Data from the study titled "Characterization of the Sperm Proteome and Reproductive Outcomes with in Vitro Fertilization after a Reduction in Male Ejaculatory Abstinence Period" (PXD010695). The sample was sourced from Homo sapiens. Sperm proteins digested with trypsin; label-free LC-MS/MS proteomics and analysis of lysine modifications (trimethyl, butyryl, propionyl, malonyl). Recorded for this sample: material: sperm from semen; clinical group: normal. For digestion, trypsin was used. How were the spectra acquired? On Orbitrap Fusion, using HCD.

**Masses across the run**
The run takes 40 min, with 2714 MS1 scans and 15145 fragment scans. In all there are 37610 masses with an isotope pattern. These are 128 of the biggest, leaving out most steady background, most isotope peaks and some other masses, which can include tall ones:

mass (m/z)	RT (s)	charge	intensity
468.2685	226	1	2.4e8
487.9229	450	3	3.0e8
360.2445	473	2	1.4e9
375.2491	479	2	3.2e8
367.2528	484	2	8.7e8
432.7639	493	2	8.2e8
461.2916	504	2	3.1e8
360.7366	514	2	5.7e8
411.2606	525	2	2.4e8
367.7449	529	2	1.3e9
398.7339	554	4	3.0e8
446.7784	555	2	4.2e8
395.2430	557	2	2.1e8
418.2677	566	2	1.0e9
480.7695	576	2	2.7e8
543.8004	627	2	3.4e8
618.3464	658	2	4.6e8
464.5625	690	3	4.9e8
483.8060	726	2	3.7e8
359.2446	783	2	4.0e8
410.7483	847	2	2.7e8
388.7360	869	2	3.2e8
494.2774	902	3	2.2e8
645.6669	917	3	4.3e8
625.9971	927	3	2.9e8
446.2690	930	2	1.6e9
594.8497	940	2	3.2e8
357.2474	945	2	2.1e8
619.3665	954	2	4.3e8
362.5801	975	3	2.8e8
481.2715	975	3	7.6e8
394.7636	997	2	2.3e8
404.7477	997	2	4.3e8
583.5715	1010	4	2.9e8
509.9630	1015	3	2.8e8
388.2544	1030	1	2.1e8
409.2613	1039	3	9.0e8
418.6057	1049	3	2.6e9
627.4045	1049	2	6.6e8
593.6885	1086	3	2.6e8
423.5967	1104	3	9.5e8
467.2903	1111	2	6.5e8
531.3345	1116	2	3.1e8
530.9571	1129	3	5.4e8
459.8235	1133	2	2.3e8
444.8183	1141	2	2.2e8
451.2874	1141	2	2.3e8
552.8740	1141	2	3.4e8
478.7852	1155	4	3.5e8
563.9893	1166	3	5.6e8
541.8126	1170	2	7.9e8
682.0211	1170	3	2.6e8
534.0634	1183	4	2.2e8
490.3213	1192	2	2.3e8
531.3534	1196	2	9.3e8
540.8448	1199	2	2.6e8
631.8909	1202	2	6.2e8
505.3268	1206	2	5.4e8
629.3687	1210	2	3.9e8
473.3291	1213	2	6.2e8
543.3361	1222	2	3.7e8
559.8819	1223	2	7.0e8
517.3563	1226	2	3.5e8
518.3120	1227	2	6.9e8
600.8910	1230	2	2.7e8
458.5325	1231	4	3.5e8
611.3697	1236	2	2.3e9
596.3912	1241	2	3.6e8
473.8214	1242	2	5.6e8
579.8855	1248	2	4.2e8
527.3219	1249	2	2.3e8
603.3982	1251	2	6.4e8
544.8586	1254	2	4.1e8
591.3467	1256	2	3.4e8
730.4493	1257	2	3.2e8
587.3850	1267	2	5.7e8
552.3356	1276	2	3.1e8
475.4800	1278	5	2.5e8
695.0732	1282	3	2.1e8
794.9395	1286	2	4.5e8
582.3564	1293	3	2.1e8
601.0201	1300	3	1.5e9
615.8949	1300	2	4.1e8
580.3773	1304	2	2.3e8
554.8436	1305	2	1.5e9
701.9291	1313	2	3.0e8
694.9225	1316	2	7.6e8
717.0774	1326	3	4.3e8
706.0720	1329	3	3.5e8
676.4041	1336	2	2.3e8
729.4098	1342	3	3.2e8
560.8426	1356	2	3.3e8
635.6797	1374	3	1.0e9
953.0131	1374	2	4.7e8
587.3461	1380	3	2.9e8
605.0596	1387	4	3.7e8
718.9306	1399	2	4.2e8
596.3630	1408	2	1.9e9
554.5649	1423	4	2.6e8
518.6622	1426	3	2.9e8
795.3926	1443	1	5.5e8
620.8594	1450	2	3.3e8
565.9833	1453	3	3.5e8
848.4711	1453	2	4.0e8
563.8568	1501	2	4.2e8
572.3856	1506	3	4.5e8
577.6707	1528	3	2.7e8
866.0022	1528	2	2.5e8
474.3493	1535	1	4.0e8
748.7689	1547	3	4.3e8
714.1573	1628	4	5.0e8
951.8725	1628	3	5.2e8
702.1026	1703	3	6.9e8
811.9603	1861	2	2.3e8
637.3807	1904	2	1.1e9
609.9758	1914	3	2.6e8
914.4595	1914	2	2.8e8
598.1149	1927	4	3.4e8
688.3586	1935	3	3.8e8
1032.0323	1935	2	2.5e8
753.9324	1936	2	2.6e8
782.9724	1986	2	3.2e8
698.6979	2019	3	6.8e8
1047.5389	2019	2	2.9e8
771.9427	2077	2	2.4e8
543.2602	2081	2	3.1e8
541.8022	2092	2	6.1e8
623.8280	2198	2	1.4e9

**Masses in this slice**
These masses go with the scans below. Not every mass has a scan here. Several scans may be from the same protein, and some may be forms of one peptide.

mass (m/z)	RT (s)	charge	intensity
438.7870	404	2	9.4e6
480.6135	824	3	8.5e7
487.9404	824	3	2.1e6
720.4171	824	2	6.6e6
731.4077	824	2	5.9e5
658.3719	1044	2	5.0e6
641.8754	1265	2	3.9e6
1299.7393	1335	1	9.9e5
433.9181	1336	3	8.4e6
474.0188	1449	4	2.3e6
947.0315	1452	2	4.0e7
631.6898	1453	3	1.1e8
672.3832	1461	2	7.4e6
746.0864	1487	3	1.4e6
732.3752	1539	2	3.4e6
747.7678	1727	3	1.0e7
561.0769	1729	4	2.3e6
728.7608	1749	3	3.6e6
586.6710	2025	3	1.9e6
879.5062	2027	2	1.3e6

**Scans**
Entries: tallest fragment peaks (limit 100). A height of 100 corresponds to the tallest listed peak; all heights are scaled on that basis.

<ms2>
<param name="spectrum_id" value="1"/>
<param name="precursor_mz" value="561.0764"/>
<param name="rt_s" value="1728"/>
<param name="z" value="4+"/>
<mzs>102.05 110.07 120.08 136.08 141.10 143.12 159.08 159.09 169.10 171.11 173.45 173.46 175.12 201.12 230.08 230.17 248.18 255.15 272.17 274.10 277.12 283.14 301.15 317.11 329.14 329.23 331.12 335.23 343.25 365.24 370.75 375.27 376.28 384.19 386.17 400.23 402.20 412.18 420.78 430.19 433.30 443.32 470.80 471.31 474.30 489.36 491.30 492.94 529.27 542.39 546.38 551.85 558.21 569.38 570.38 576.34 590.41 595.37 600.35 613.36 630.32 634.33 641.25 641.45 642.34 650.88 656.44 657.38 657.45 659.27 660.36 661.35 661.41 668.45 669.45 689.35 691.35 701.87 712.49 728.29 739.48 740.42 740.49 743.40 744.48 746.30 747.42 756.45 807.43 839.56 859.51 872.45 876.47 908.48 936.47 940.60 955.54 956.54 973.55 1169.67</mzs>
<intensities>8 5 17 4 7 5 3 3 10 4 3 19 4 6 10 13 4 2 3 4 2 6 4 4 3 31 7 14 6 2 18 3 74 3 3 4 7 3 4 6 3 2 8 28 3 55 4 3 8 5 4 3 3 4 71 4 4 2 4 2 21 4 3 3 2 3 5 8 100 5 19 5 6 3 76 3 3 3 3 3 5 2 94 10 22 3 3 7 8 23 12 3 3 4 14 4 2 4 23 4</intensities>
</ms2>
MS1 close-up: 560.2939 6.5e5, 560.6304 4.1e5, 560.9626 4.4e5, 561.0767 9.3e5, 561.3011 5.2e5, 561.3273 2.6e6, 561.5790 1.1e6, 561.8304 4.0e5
Match: [TMT6plex]-LGAVVAVTGDGVNDSPALK[TMT6plex], probability 0.99
Source protein: Sodium/potassium-transporting ATPase subunit alpha-4 (ATP1A4, Q13733)
Assigned peaks:
141.10	internal-PA-CO
143.12	internal-AV-CO
159.08	internal-TG
169.10	internal-PA
171.11	internal-AV
201.12	internal-VT
230.08	internal-ND
230.17	cleaved tag
274.10	internal-TGD
317.11	internal-NDS
329.14	internal-VND
329.23	y_4^2
331.12	internal-TGDG
343.25	b_1
376.28	y_1
386.17	internal-DGVN
443.32	a_3
471.31	b_3
489.36	y_2
542.39	y_3-H2O
570.38	b_4
641.45	a_5
642.34	y_11-H2O^2
657.45	y_4
669.45	b_5
701.87	y_12^2
712.49	a_6
740.49	b_6
744.48	y_5
839.56	b_7
859.51	y_6
940.60	b_8
955.54	y_7-H2O
973.55	y_7
1169.67	b_11

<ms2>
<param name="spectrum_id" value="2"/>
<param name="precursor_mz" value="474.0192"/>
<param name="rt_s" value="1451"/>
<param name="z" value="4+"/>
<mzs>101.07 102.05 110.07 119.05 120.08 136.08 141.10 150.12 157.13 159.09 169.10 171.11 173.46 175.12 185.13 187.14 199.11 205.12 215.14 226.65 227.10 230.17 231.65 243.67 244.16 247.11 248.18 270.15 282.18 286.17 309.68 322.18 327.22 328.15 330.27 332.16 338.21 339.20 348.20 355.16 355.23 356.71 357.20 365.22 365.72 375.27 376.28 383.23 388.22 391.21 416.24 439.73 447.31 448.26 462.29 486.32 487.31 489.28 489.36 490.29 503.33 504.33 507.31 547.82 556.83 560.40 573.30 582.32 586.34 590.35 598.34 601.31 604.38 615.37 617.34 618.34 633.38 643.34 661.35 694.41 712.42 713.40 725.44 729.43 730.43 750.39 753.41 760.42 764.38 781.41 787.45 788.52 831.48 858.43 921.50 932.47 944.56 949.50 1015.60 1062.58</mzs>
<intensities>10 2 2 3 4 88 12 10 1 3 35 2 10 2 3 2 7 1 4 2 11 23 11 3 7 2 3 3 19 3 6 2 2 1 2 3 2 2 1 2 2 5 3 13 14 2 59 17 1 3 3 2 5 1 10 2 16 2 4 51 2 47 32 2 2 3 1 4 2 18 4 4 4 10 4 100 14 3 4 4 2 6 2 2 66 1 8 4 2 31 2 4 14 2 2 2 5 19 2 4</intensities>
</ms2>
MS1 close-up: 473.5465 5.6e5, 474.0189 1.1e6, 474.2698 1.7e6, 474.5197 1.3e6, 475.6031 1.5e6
Match: [TMT6plex]-PYQYPALTPEQK[TMT6plex], probability 0.99
Source protein: Fructose-bisphosphate aldolase A (ALDOA, P04075)
Assigned peaks:
101.07	imm Q
102.05	imm E
136.08	imm Y
141.10	internal-PA-CO
157.13	internal-AL-CO
169.10	internal-PA
171.11	internal-TP-CO
185.13	internal-AL
187.14	internal-LT-CO
199.11	internal-TP
215.14	internal-LT
227.10	internal-PE
230.17	cleaved tag
244.16	y_2-NH3^2
282.18	internal-PAL
286.17	internal-ALT
327.22	b_1
328.15	internal-TPE
332.16	internal-YPA
355.16	internal-PEQ
356.71	y_4-H2O^2
357.20	y_4-NH3^2
365.72	y_4^2
376.28	y_1
383.23	internal-PALT
416.24	y_5^2
462.29	a_2
486.32	y_2-H2O
487.31	y_2-NH3
490.29	b_2
504.33	y_2
547.82	y_8-H2O^2
556.83	y_8^2
590.35	a_3
601.31	b_3-NH3
615.37	y_3-H2O
618.34	b_3
633.38	y_3
712.42	y_4-H2O
713.40	y_4-NH3
730.43	y_4
753.41	a_4
764.38	b_4-NH3
781.41	b_4
831.48	y_5
921.50	a_6
932.47	b_6-NH3
944.56	y_6
949.50	b_6
1015.60	y_7
1062.58	b_7

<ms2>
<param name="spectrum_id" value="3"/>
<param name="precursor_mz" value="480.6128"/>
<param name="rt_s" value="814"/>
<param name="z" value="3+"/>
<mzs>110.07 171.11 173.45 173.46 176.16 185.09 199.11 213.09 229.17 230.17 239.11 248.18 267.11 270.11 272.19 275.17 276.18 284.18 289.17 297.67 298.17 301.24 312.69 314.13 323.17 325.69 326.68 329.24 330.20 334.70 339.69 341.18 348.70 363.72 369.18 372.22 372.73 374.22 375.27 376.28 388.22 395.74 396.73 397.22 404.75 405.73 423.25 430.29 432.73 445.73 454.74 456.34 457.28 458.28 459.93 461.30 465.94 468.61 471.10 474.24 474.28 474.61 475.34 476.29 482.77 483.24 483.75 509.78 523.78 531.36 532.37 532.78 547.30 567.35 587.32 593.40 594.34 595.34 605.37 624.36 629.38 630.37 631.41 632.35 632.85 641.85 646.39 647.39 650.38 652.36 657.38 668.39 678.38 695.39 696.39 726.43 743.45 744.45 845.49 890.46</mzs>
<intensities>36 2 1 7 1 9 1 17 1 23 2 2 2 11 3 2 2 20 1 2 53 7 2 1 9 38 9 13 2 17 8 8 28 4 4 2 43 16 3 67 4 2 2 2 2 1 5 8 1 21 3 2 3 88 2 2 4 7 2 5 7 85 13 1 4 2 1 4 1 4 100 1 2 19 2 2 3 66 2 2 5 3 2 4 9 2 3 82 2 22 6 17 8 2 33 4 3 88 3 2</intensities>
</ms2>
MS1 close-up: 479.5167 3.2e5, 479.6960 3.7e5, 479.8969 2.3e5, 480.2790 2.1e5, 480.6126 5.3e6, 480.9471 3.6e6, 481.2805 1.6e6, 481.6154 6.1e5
Match: [TMT6plex]-VEHTPDGVK[TMT6plex], probability 0.99
Source protein: Glycogen phosphorylase, brain form (PYGB, P11216)
Assigned peaks:
110.07	imm H
171.11	internal-TP-CO
185.09	internal-PD-CO
199.11	internal-TP
213.09	internal-PD
230.17	cleaved tag
239.11	internal-HT
267.11	internal-EH
270.11	internal-PDG
289.17	b_3-H2O^2
298.17	b_3^2
301.24	a_1
314.13	internal-TPD
329.24	b_1
339.69	b_4-H2O^2
348.70	b_4^2
363.72	y_5-H2O^2
369.18	internal-PDGV
372.73	y_5^2
376.28	y_1
388.22	b_5-H2O^2
397.22	b_5^2
423.25	y_6^2
430.29	a_2
445.73	b_6-H2O^2
454.74	b_6^2
458.28	b_2
474.24	b_7-H2O^2
474.61	prec-H2O^3
475.34	y_2
482.77	y_7-H2O^2
523.78	b_8-H2O^2
532.37	y_3
532.78	b_8^2
547.30	y_8-H2O^2
567.35	a_3
595.34	b_3
629.38	y_4-H2O
647.39	y_4
668.39	a_4
678.38	b_4-H2O
696.39	b_4
726.43	y_5-H2O
744.45	y_5
845.49	y_6
890.46	b_6-H2O

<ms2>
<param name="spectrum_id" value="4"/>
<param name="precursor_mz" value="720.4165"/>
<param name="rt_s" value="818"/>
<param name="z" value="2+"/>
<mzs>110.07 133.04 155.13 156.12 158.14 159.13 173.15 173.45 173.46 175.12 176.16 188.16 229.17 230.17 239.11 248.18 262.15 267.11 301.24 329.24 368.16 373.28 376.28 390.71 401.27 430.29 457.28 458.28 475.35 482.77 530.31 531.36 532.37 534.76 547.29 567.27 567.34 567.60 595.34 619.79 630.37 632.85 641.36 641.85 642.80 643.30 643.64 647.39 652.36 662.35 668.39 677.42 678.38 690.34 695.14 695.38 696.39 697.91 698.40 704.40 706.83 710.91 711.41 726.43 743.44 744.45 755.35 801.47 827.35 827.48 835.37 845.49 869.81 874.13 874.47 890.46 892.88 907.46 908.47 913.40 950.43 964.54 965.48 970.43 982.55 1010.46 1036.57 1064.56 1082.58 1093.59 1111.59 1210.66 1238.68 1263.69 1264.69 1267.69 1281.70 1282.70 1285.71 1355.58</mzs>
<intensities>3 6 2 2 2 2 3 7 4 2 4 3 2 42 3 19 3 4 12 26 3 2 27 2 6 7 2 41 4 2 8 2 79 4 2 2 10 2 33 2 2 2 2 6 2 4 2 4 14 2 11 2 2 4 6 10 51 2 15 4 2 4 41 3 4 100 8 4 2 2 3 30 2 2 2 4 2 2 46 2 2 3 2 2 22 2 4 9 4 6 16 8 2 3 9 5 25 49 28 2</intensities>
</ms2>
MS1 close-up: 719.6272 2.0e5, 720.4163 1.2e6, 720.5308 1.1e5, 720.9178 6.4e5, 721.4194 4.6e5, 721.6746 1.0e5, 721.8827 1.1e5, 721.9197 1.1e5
Same neutral mass as scan 3, in a different charge state and at about the same time. Recurring here: scan 3's b_3, b_4, y_1, y_2, y_3, y_4, y_5 and y_6.
Match: [TMT6plex]-VEHTPDGVK[TMT6plex], probability 0.99
Source protein: Glycogen phosphorylase, brain form (PYGB, P11216)
Assigned peaks:
110.07	imm H
230.17	cleaved tag
239.11	internal-HT
267.11	internal-EH
301.24	a_1
329.24	b_1
368.16	internal-EHT
376.28	y_1
430.29	a_2
458.28	b_2
475.35	y_2
482.77	y_7-H2O^2
532.37	y_3
547.29	y_8-H2O^2
567.34	a_3
595.34	b_3
630.37	y_4-NH3
647.39	y_4
668.39	a_4
678.38	b_4-H2O
696.39	b_4
711.41	prec-H2O^2
726.43	y_5-H2O
744.45	y_5
827.48	y_6-H2O
845.49	y_6
890.46	b_6-H2O
908.47	b_6
964.54	y_7-H2O
965.48	b_7
982.55	y_7
1036.57	a_8
1064.56	b_8
1093.59	y_8-H2O
1111.59	y_8

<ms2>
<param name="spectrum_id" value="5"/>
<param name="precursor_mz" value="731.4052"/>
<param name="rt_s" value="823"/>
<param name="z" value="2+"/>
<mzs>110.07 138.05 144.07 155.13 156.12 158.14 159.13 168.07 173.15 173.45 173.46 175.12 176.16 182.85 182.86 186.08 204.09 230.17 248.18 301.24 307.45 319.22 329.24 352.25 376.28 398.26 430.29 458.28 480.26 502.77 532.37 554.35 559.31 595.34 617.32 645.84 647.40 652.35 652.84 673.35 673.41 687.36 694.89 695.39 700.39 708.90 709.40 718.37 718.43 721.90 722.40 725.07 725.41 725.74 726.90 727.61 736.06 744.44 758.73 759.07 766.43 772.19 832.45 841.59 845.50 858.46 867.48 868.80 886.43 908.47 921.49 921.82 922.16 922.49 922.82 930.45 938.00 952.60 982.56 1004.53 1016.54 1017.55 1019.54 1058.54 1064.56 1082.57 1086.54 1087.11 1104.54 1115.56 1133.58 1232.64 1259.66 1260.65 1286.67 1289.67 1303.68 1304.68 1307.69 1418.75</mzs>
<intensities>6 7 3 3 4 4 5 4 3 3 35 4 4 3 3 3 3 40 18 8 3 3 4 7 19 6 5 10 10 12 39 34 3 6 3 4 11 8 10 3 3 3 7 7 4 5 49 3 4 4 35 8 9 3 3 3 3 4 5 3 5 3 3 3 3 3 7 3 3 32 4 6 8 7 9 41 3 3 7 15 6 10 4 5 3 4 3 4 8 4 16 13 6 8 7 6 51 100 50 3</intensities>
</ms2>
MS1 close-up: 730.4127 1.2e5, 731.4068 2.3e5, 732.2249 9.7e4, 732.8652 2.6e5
Compared with scan 4, the neutral mass is about 21.98 Da heavier. Shared peaks include that scan's b_1, y_1, y_3, y_4, y_5, y_6 and y_7. Shifted by that mass: that scan's b_2 to 480.26, b_3 to 617.32, b_4 to 718.37, b_6 to 930.45, b_8 to 1086.54.
Match: [TMT6plex]-VEHTPDGVK[TMT6plex], carrying a sodium ion in place of a proton (+21.982 Da) at an undetermined site, probability 0.90
Source protein: Glycogen phosphorylase, brain form (PYGB, P11216)
Assigned peaks:
110.07	imm H
230.17	cleaved tag
301.24	a_1
329.24	b_1
376.28	y_1
480.26	b_2
532.37	y_3
617.32	b_3
647.40	y_4
718.37	b_4
722.40	prec-H2O^2
744.44	y_5
845.50	y_6
930.45	b_6
982.56	y_7
1058.54	a_8
1086.54	b_8
1115.56	y_8-H2O
1133.58	y_8

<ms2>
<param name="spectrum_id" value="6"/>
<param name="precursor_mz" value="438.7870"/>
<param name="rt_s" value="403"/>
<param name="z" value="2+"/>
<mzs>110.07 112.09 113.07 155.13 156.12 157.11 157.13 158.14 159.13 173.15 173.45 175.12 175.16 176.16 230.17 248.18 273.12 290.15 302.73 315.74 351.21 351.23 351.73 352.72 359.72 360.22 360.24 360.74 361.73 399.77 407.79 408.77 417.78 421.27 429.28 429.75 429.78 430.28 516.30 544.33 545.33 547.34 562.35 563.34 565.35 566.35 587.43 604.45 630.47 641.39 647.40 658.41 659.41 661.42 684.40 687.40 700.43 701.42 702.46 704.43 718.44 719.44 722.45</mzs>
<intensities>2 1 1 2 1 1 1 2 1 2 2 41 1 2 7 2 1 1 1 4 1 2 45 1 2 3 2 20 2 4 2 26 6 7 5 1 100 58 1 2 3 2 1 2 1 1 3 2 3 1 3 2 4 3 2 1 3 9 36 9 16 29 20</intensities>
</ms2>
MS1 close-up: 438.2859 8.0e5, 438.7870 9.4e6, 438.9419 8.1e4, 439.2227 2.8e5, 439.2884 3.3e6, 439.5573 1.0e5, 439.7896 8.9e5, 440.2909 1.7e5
Match: no reliable match

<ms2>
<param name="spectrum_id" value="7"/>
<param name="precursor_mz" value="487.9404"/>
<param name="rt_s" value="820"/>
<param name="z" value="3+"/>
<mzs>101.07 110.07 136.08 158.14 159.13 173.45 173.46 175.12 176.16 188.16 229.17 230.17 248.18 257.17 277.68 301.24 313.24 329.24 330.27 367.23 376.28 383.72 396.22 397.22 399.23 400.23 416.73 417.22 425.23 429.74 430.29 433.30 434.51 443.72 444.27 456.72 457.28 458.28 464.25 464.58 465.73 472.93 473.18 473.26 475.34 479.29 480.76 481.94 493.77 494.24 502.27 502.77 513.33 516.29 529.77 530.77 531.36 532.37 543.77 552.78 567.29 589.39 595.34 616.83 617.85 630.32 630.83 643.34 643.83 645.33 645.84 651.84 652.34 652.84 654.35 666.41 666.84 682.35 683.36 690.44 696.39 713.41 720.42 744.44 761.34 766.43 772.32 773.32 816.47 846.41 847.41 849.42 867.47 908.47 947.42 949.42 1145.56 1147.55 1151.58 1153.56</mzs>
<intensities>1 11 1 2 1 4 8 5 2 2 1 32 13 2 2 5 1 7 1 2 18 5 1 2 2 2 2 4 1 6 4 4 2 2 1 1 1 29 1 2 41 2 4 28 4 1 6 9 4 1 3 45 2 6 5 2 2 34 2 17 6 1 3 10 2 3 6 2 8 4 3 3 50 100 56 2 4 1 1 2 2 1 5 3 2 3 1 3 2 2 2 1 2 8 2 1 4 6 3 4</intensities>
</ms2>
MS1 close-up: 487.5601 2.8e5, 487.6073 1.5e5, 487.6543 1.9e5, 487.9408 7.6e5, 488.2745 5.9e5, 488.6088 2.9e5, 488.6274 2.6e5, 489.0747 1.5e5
Same neutral mass as scan 5, in a different charge state and at about the same time. A modification may sit on another residue here, which would move the fragments between the two sites. The peaks in common include scan 5's b_1, y_1 and y_3.
Match: [TMT6plex]-VEHTPDGVK[TMT6plex] with a sodium ion in place of a proton (+21.982 Da) (unlocalised), probability 0.90
Source protein: Glycogen phosphorylase, brain form (PYGB, P11216)
Assigned peaks:
110.07	imm H
230.17	cleaved tag
301.24	a_1
329.24	b_1
376.28	y_1
383.72	y_5^2
397.22	b_5^2
425.23	y_6-H2O^2
430.29	a_2
456.72	b_6-H2O^2
458.28	b_2
465.73	b_6^2
473.18	internal-HTPD[Cation:Na]
475.34	y_2
481.94	prec-H2O^3
493.77	y_7-H2O^2
494.24	b_7^2
502.77	y_7^2
532.37	y_3
543.77	b_8^2
567.29	y_8^2
595.34	b_3
652.34	y_4-NH3
696.39	b_4
766.43	y_5
867.47	y_6

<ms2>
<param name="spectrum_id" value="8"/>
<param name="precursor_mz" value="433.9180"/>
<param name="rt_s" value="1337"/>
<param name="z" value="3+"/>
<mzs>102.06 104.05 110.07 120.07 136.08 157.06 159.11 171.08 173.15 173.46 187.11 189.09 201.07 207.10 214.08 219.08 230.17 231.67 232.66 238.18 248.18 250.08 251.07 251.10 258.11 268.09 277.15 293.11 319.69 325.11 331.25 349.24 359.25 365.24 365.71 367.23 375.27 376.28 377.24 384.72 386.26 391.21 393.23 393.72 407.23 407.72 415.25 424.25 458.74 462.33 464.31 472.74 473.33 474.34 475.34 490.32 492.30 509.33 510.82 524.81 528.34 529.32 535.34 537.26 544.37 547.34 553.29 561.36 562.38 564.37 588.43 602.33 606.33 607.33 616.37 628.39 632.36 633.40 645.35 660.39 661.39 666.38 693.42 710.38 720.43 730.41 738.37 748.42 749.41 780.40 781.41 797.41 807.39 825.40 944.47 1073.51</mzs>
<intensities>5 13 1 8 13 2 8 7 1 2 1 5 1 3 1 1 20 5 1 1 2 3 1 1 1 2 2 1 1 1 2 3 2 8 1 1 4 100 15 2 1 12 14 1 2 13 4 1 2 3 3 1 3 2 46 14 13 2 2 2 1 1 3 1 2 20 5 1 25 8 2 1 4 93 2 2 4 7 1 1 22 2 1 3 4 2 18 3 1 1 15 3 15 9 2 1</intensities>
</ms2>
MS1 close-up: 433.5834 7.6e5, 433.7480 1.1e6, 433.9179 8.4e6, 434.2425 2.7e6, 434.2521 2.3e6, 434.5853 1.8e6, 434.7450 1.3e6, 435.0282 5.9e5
Match: [TMT6plex]-YVDMSVK[TMT6plex], probability 0.99
Source protein: ATP synthase peripheral stalk subunit OSCP, mitochondrial (ATP5PO, P48047)
Assigned peaks:
104.05	imm M
136.08	imm Y
159.11	internal-SV-CO
187.11	internal-SV
201.07	internal-MS-H2O
219.08	internal-MS
230.17	cleaved tag
238.18	y_2^2
359.25	y_1-NH3
365.24	a_1
376.28	y_1
393.23	b_1
464.31	a_2
475.34	y_2
492.30	b_2
544.37	y_3-H2O
562.38	y_3
607.33	b_3
693.42	y_4
710.38	a_4
738.37	b_4
797.41	a_5
807.39	b_5-H2O
825.40	b_5

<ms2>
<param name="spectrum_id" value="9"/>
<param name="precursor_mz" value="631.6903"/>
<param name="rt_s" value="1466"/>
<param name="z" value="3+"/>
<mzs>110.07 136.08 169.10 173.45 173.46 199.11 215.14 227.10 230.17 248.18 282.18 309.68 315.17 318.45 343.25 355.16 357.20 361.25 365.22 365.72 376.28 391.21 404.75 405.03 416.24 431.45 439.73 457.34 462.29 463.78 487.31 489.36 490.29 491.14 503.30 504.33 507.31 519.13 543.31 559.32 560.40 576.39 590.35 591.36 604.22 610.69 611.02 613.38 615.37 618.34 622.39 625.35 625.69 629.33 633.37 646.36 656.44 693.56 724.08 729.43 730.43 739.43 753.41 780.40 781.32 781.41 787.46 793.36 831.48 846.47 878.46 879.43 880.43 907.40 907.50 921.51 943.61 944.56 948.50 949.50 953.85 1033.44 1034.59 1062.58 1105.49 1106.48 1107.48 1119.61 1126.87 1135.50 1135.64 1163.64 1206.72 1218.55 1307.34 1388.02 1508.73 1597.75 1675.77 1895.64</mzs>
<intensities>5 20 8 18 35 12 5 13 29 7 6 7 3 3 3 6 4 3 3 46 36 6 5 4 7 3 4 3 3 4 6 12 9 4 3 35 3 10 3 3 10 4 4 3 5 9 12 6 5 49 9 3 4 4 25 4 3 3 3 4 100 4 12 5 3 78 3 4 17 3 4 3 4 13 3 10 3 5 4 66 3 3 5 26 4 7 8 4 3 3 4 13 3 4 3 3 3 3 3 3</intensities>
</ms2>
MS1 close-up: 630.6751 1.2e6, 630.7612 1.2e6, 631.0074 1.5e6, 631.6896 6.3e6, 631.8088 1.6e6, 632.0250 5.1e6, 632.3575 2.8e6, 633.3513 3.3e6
Same neutral mass as scan 2, in a different charge state and at about the same time. Recurring here: that scan's y_1, y_2, y_3, y_4, y_4^2, y_5, y_5^2 and y_6.
Match: [TMT6plex]-PYQYPALTPEQK[TMT6plex], probability 0.99
Source protein: Fructose-bisphosphate aldolase A (ALDOA, P04075)
Assigned peaks:
136.08	imm Y
169.10	internal-PA
199.11	internal-TP
215.14	internal-LT
227.10	internal-PE
230.17	cleaved tag
282.18	internal-PAL
355.16	internal-PEQ
357.20	y_4-NH3^2
365.72	y_4^2
376.28	y_1
416.24	y_5^2
462.29	a_2
463.78	y_6-H2O^2
487.31	y_2-NH3
490.29	b_2
504.33	y_2
590.35	a_3
615.37	y_3-H2O
618.34	b_3
625.69	prec-H2O^3
633.37	y_3
730.43	y_4
753.41	a_4
781.41	b_4
831.48	y_5
878.46	b_5
921.51	a_6
944.56	y_6
949.50	b_6
1034.59	a_7
1062.58	b_7
1135.64	a_8
1163.64	b_8

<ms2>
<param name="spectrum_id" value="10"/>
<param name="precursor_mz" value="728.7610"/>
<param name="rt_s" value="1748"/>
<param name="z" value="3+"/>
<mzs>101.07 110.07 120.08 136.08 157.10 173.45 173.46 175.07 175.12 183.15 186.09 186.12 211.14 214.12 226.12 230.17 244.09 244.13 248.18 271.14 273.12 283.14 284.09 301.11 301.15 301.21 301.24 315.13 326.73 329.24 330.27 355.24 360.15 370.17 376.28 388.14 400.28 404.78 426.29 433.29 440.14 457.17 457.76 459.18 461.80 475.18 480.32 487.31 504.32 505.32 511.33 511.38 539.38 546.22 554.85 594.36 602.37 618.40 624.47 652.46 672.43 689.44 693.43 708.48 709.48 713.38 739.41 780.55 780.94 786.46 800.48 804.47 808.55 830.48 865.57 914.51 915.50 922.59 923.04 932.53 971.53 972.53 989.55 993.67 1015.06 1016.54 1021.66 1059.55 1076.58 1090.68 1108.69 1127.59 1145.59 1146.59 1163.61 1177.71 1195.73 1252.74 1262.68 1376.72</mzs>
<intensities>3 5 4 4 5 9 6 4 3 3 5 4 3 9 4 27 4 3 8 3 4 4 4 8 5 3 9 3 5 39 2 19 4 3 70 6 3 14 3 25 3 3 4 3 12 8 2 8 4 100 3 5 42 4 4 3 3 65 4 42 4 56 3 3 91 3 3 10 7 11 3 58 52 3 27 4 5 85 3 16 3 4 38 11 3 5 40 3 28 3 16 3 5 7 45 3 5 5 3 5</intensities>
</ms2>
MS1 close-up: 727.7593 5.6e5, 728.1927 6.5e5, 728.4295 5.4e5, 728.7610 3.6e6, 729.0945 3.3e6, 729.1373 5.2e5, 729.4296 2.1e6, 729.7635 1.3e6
Match: [TMT6plex]-VPIIGVGGVSSGQDALEK[TMT6plex], probability 0.99
Source protein: Dihydroorotate dehydrogenase (quinone), mitochondrial (DHODH, Q02127)
Assigned peaks:
101.07	imm Q
157.10	internal-GV
175.07	internal-SS
183.15	internal-PI-CO
186.09	internal-GQ
211.14	internal-PI
214.12	internal-GVG
226.12	internal-GVS-H2O
230.17	cleaved tag
244.09	internal-QD
244.13	internal-GVS
271.14	internal-GVGG
273.12	internal-SGQ
301.11	internal-GQD
301.15	internal-GGVS
301.24	a_1
315.13	internal-QDA
329.24	b_1
360.15	internal-SSGQ
376.28	y_1
388.14	internal-SGQD
426.29	b_2
457.76	y_6-H2O^2
480.32	internal-PIIGV
487.31	y_2-H2O
505.32	y_2
511.38	a_3
539.38	b_3
618.40	y_3
624.47	a_4
652.46	b_4
689.44	y_4
709.48	b_5
780.55	a_6
786.46	y_5-H2O
804.47	y_5
808.55	b_6
865.57	b_7
914.51	y_6-H2O
915.50	y_6-NH3
922.59	b_8
932.53	y_6
971.53	y_7-H2O
972.53	y_7-NH3
989.55	y_7
993.67	a_9
1021.66	b_9
1059.55	y_8-NH3
1076.58	y_8
1090.68	b_10-H2O
1108.69	b_10
1145.59	y_9-H2O
1146.59	y_9-NH3
1163.61	y_9
1177.71	b_11-H2O
1195.73	b_11
1252.74	b_12
1262.68	y_10
1376.72	y_12

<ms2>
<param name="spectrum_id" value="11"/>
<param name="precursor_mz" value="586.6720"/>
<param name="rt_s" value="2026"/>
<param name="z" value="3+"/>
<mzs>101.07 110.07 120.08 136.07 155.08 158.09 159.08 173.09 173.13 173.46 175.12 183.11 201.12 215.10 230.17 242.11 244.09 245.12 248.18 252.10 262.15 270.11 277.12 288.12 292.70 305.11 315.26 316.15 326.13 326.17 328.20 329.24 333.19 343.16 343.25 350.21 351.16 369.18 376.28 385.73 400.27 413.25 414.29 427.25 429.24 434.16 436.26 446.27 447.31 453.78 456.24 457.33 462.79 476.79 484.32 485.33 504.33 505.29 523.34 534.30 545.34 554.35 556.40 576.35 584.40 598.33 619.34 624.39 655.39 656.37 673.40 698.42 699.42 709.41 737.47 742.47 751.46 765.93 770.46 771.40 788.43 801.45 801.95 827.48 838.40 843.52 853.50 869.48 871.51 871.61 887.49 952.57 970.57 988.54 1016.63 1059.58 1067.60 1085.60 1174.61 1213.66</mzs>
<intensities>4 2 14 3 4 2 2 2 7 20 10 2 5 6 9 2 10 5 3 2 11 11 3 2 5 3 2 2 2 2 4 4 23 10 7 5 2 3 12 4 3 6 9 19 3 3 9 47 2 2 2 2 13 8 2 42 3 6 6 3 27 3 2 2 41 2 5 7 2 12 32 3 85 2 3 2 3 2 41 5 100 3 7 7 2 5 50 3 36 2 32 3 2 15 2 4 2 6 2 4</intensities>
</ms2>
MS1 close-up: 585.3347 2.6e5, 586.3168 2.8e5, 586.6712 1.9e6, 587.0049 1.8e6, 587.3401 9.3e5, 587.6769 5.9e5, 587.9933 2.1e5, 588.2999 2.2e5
Match: [TMT6plex]-LAAVDATVN[Deamidated]QVLASR, probability 0.99
Source protein: Protein disulfide-isomerase A6 (PDIA6, Q15084)
Assigned peaks:
101.07	imm Q
155.08	internal-AT-H2O
158.09	y_1-NH3
159.08	internal-AS
173.09	internal-AT
173.13	internal-TV-CO
175.12	y_1
183.11	internal-TV-H2O
201.12	internal-TV
215.10	internal-VD
230.17	cleaved tag
244.09	internal-N[Deamidated]Q
245.12	y_2-NH3
262.15	y_2
270.11	internal-DAT-H2O
288.12	internal-DAT
315.26	a_1
316.15	internal-TVN[Deamidated]
328.20	y_6-H2O^2
333.19	y_3
343.16	internal-VN[Deamidated]Q
343.25	b_1
414.29	b_2
429.24	y_4-NH3
446.27	y_4
456.24	internal-N[Deamidated]QVL
457.33	a_3
485.33	b_3
545.34	y_5
556.40	a_4
584.40	b_4
655.39	y_6-H2O
656.37	y_6-NH3
673.40	y_6
699.42	b_5
742.47	a_6
770.46	b_6
771.40	y_7-NH3
788.43	y_7
843.52	a_7
853.50	b_7-H2O
869.48	y_8-H2O
871.51	b_7
887.49	y_8
952.57	b_8-H2O
970.57	b_8
988.54	y_9
1059.58	y_10
1067.60	b_9-H2O
1085.60	b_9
1174.61	y_11
1213.66	b_10

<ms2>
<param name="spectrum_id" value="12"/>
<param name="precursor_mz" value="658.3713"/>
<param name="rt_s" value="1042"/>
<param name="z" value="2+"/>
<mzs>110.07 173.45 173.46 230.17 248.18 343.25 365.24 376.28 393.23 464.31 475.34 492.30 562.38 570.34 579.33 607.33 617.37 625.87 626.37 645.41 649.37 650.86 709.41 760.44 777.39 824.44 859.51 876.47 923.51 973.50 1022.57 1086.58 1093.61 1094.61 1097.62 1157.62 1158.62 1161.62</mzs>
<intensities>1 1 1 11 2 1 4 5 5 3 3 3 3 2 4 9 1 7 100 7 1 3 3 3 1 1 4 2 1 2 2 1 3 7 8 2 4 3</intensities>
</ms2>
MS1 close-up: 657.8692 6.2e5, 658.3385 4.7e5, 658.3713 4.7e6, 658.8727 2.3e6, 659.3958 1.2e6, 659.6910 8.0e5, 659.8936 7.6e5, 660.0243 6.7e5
Relative to scan 8, this peptide measures about 16.00 Da heavier. The peaks in common include scan 8's b_1, b_2, b_3, y_1, y_2 and y_3. Moved by the same mass: that scan's y_4 to 709.41.
Match: [TMT6plex]-YVDM[Oxidation]SVK[TMT6plex], probability 0.99
Source protein: ATP synthase peripheral stalk subunit OSCP, mitochondrial (ATP5PO, P48047)
Assigned peaks:
230.17	cleaved tag
365.24	a_1
376.28	y_1
393.23	b_1
464.31	a_2
475.34	y_2
492.30	b_2
562.38	y_3
579.33	a_3
607.33	b_3
626.37	prec-CH4SO^2
645.41	y_4-CH4SO
649.37	prec-H2O^2
709.41	y_4
760.44	y_5-CH4SO
777.39	b_5-CH4SO
824.44	y_5
859.51	y_6-CH4SO
876.47	b_6-CH4SO
923.51	y_6

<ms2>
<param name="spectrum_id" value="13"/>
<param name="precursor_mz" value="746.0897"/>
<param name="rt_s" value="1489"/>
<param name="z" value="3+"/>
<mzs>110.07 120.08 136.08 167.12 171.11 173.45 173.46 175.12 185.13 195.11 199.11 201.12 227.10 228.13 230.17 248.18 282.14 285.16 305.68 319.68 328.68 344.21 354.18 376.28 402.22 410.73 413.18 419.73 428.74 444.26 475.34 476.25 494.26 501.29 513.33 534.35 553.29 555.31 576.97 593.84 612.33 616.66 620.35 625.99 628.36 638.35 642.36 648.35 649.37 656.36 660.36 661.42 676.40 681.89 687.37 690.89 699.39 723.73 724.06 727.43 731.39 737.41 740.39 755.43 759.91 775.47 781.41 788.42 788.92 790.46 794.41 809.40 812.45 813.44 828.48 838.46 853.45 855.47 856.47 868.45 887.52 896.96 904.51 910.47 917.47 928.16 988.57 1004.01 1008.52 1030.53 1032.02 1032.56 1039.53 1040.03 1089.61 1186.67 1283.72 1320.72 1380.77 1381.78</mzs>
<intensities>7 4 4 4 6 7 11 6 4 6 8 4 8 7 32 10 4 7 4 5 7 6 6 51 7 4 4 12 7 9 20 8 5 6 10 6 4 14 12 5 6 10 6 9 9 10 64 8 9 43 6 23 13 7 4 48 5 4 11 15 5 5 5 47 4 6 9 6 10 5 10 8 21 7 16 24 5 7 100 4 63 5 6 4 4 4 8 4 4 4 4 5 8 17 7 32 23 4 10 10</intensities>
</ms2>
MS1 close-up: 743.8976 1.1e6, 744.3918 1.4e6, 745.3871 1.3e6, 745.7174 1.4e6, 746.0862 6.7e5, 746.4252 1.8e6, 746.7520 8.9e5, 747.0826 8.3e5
Match: [TMT6plex]-GGPNTVTPPPTTPEWVK[TMT6plex], probability 0.90
Source protein: Sodium/potassium-transporting ATPase subunit alpha-4 (ATP1A4, Q13733)
Assigned peaks:
167.12	internal-PP-CO
171.11	internal-TP-CO
195.11	internal-PP
199.11	internal-TP
201.12	internal-TV
227.10	internal-PE
230.17	cleaved tag
344.21	b_2
376.28	y_1
413.18	internal-PEW
444.26	y_5^2
475.34	y_2
494.26	internal-PPPTT
555.31	b_4
593.84	y_8^2
628.36	a_5
638.35	b_5-H2O
642.36	y_9^2
656.36	b_5
661.42	y_3
681.89	y_10-H2O^2
690.89	y_10^2
727.43	a_6
737.41	b_6-H2O
755.43	b_6
790.46	y_4
828.48	a_7
838.46	b_7-H2O
856.47	b_7
887.52	y_5
988.57	y_6
1089.61	y_7
1186.67	y_8
1283.72	y_9
1380.77	y_10
1381.78	y_10 M+1

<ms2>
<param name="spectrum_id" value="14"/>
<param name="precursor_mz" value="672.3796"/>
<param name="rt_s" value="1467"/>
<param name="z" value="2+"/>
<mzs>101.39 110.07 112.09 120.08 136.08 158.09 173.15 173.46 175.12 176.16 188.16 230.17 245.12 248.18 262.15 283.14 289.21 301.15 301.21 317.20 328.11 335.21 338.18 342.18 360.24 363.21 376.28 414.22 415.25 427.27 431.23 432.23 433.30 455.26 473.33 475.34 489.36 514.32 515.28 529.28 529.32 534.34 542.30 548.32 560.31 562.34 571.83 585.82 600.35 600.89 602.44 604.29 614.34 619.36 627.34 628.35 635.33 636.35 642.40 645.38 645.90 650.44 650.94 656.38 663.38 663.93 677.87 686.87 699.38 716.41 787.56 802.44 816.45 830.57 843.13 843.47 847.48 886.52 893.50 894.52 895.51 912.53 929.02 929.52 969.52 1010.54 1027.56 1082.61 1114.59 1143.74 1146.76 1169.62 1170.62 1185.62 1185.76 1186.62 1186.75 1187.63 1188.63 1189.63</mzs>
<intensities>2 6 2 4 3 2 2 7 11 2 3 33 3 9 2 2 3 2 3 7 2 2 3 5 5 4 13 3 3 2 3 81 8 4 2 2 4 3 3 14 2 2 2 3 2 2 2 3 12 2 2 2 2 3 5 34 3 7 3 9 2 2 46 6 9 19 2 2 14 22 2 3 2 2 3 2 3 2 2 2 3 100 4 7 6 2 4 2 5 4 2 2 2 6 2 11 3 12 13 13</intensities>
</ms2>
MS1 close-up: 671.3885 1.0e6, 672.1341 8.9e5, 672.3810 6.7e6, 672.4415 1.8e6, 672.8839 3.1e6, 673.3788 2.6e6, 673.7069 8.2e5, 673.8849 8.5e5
Match: [TMT6plex]-SDPVPPFISR, probability 0.99
Source protein: Cilia- and flagella-associated protein 91 (CFAP91, Q7Z4T9)
Assigned peaks:
112.09	imm R-NH3
120.08	imm F
158.09	y_1-NH3
175.12	y_1
230.17	cleaved tag
245.12	y_2-NH3
262.15	y_2
289.21	a_1
317.20	b_1
342.18	internal-PPF
414.22	b_2-H2O
432.23	b_2
455.26	internal-PPFI
529.28	b_3
542.30	internal-PPFIS
600.35	a_4
619.36	y_5
628.35	b_4
663.38	prec-H2O^2
699.38	y_6-NH3
716.41	y_6
894.52	y_8-H2O
912.53	y_8
969.52	b_7
1027.56	y_9
1082.61	b_8

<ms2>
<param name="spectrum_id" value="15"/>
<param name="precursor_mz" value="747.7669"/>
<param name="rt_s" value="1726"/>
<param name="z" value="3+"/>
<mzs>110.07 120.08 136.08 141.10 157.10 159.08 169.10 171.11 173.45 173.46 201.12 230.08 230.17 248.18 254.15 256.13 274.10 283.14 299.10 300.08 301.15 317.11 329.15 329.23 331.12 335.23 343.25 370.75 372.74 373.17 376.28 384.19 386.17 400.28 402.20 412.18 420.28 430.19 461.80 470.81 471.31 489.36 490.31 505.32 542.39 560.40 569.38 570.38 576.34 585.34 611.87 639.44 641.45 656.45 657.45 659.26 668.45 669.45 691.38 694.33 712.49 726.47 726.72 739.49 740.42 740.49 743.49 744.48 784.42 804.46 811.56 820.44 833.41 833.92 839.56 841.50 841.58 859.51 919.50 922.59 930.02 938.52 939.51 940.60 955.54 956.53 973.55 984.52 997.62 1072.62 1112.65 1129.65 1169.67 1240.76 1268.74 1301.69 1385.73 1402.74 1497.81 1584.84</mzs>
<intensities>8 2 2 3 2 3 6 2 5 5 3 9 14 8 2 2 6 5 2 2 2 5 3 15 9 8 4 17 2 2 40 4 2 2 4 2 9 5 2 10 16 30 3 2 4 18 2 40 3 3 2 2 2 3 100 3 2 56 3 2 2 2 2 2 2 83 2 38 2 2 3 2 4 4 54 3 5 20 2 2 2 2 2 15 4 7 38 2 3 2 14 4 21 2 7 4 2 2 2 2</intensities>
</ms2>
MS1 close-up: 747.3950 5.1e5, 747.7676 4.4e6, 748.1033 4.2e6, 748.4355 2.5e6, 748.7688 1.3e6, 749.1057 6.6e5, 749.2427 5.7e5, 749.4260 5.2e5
Same neutral mass as scan 1, at another charge and at about the same time. Recurring here: scan 1's b_11, y_1, y_2, y_4, y_4^2, y_5, y_6 and y_7.
Match: [TMT6plex]-LGAVVAVTGDGVNDSPALK[TMT6plex], probability 0.99
Source protein: Sodium/potassium-transporting ATPase subunit alpha-4 (ATP1A4, Q13733)
Assigned peaks:
141.10	internal-PA-CO
157.10	internal-GV
159.08	internal-TG
169.10	internal-PA
171.11	internal-AV
201.12	internal-VT
230.08	internal-ND
230.17	cleaved tag
256.13	internal-SPA
274.10	internal-TGD
299.10	internal-NDS-H2O
317.11	internal-NDS
329.15	internal-VND
329.23	y_4^2
331.12	internal-TGDG
343.25	b_1
372.74	y_5^2
373.17	internal-VTGD
376.28	y_1
386.17	internal-DGVN
400.28	b_2
471.31	b_3
489.36	y_2
542.39	y_3-H2O
560.40	y_3
570.38	b_4
639.44	y_4-H2O
641.45	a_5
657.45	y_4
669.45	b_5
712.49	a_6
726.47	y_5-H2O
740.49	b_6
744.48	y_5
811.56	a_7
839.56	b_7
841.50	y_6-H2O
859.51	y_6
922.59	b_8-H2O
940.60	b_8
955.54	y_7-H2O
956.53	y_7-NH3
973.55	y_7
997.62	b_9
1072.62	y_8
1112.65	b_10
1129.65	y_9
1169.67	b_11
1268.74	b_12
1301.69	y_11
1402.74	y_12
1497.81	b_14
1584.84	b_15

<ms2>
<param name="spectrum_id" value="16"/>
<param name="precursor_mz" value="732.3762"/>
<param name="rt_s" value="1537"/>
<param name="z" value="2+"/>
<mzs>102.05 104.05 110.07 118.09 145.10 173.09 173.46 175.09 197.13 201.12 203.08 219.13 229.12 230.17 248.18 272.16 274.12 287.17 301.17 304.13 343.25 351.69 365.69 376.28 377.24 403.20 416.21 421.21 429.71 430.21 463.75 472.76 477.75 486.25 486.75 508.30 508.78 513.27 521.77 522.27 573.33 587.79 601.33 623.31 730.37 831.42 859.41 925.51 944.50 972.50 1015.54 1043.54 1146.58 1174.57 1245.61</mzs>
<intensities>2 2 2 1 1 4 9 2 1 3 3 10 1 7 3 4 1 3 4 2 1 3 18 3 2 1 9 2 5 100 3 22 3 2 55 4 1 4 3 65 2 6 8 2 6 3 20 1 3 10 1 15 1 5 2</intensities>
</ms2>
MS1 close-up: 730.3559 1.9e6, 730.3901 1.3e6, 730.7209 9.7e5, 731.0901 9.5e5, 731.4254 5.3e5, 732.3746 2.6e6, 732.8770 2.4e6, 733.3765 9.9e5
Match: [TMT6plex]-FSHEEIAMATV, probability 0.99
Source protein: Fructose-bisphosphate aldolase A (ALDOA, P04075)
Assigned peaks:
102.05	imm E
104.05	imm M
110.07	imm H
118.09	y_1
145.10	internal-AT-CO
173.09	internal-AT
175.09	internal-AM-CO
201.12	y_2-H2O
203.08	internal-AM
219.13	y_2
230.17	cleaved tag
272.16	y_3-H2O
274.12	internal-AMA
304.13	internal-MAT
377.24	b_1
403.20	y_4-H2O
430.21	b_5^2
477.75	b_6-H2O^2
486.75	b_6^2
513.27	b_7-H2O^2
522.27	b_7^2
573.33	a_3
587.79	b_8^2
601.33	b_3
623.31	b_9^2
730.37	b_4
831.42	a_5
859.41	b_5
944.50	a_6
972.50	b_6
1015.54	a_7
1043.54	b_7
1146.58	a_8
1174.57	b_8
1245.61	b_9

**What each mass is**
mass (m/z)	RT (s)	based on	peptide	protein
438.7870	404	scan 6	unknown	-
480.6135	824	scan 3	[TMT6plex]-VEHTPDGVK[TMT6plex]	PYGB
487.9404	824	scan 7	[TMT6plex]-VEHTPDGVK[TMT6plex] and a sodium ion in place of a proton (+21.982 Da), position not fixed by the fragments	PYGB
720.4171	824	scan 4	[TMT6plex]-VEHTPDGVK[TMT6plex]	PYGB
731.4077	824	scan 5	[TMT6plex]-VEHTPDGVK[TMT6plex] with a sodium ion in place of a proton (+21.982 Da); the site is not settled	PYGB
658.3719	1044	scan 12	[TMT6plex]-YVDM[Oxidation]SVK[TMT6plex]	ATP5PO
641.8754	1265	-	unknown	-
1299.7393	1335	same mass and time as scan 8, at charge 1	[TMT6plex]-YVDMSVK[TMT6plex]	ATP5PO
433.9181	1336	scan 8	[TMT6plex]-YVDMSVK[TMT6plex]	ATP5PO
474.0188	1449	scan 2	[TMT6plex]-PYQYPALTPEQK[TMT6plex]	ALDOA
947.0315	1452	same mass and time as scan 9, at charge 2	[TMT6plex]-PYQYPALTPEQK[TMT6plex]	ALDOA
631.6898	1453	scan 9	[TMT6plex]-PYQYPALTPEQK[TMT6plex]	ALDOA
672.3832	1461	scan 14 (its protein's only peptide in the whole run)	[TMT6plex]-SDPVPPFISR	CFAP91 (rests on one peptide)
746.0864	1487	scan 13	[TMT6plex]-GGPNTVTPPPTTPEWVK[TMT6plex]	ATP1A4
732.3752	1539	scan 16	[TMT6plex]-FSHEEIAMATV	ALDOA
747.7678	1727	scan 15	[TMT6plex]-LGAVVAVTGDGVNDSPALK[TMT6plex]	ATP1A4
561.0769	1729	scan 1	[TMT6plex]-LGAVVAVTGDGVNDSPALK[TMT6plex]	ATP1A4
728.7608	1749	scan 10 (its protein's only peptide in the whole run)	[TMT6plex]-VPIIGVGGVSSGQDALEK[TMT6plex]	DHODH (rests on one peptide)
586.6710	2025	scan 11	[TMT6plex]-LAAVDATVN[Deamidated]QVLASR	PDIA6
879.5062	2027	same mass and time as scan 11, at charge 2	[TMT6plex]-LAAVDATVN[Deamidated]QVLASR	PDIA6

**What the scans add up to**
- Scans 1, 13 and 15: 2 peptides of Sodium/potassium-transporting ATPase subunit alpha-4 (ATP1A4, Q13733). These scans cover residues 83-99 and 714-732 of its 1029 residues.
- Scans 2, 9 and 16: 2 peptides of Fructose-bisphosphate aldolase A (ALDOA, P04075). These scans cover residues 2-13 and 244-254 of its 364 residues.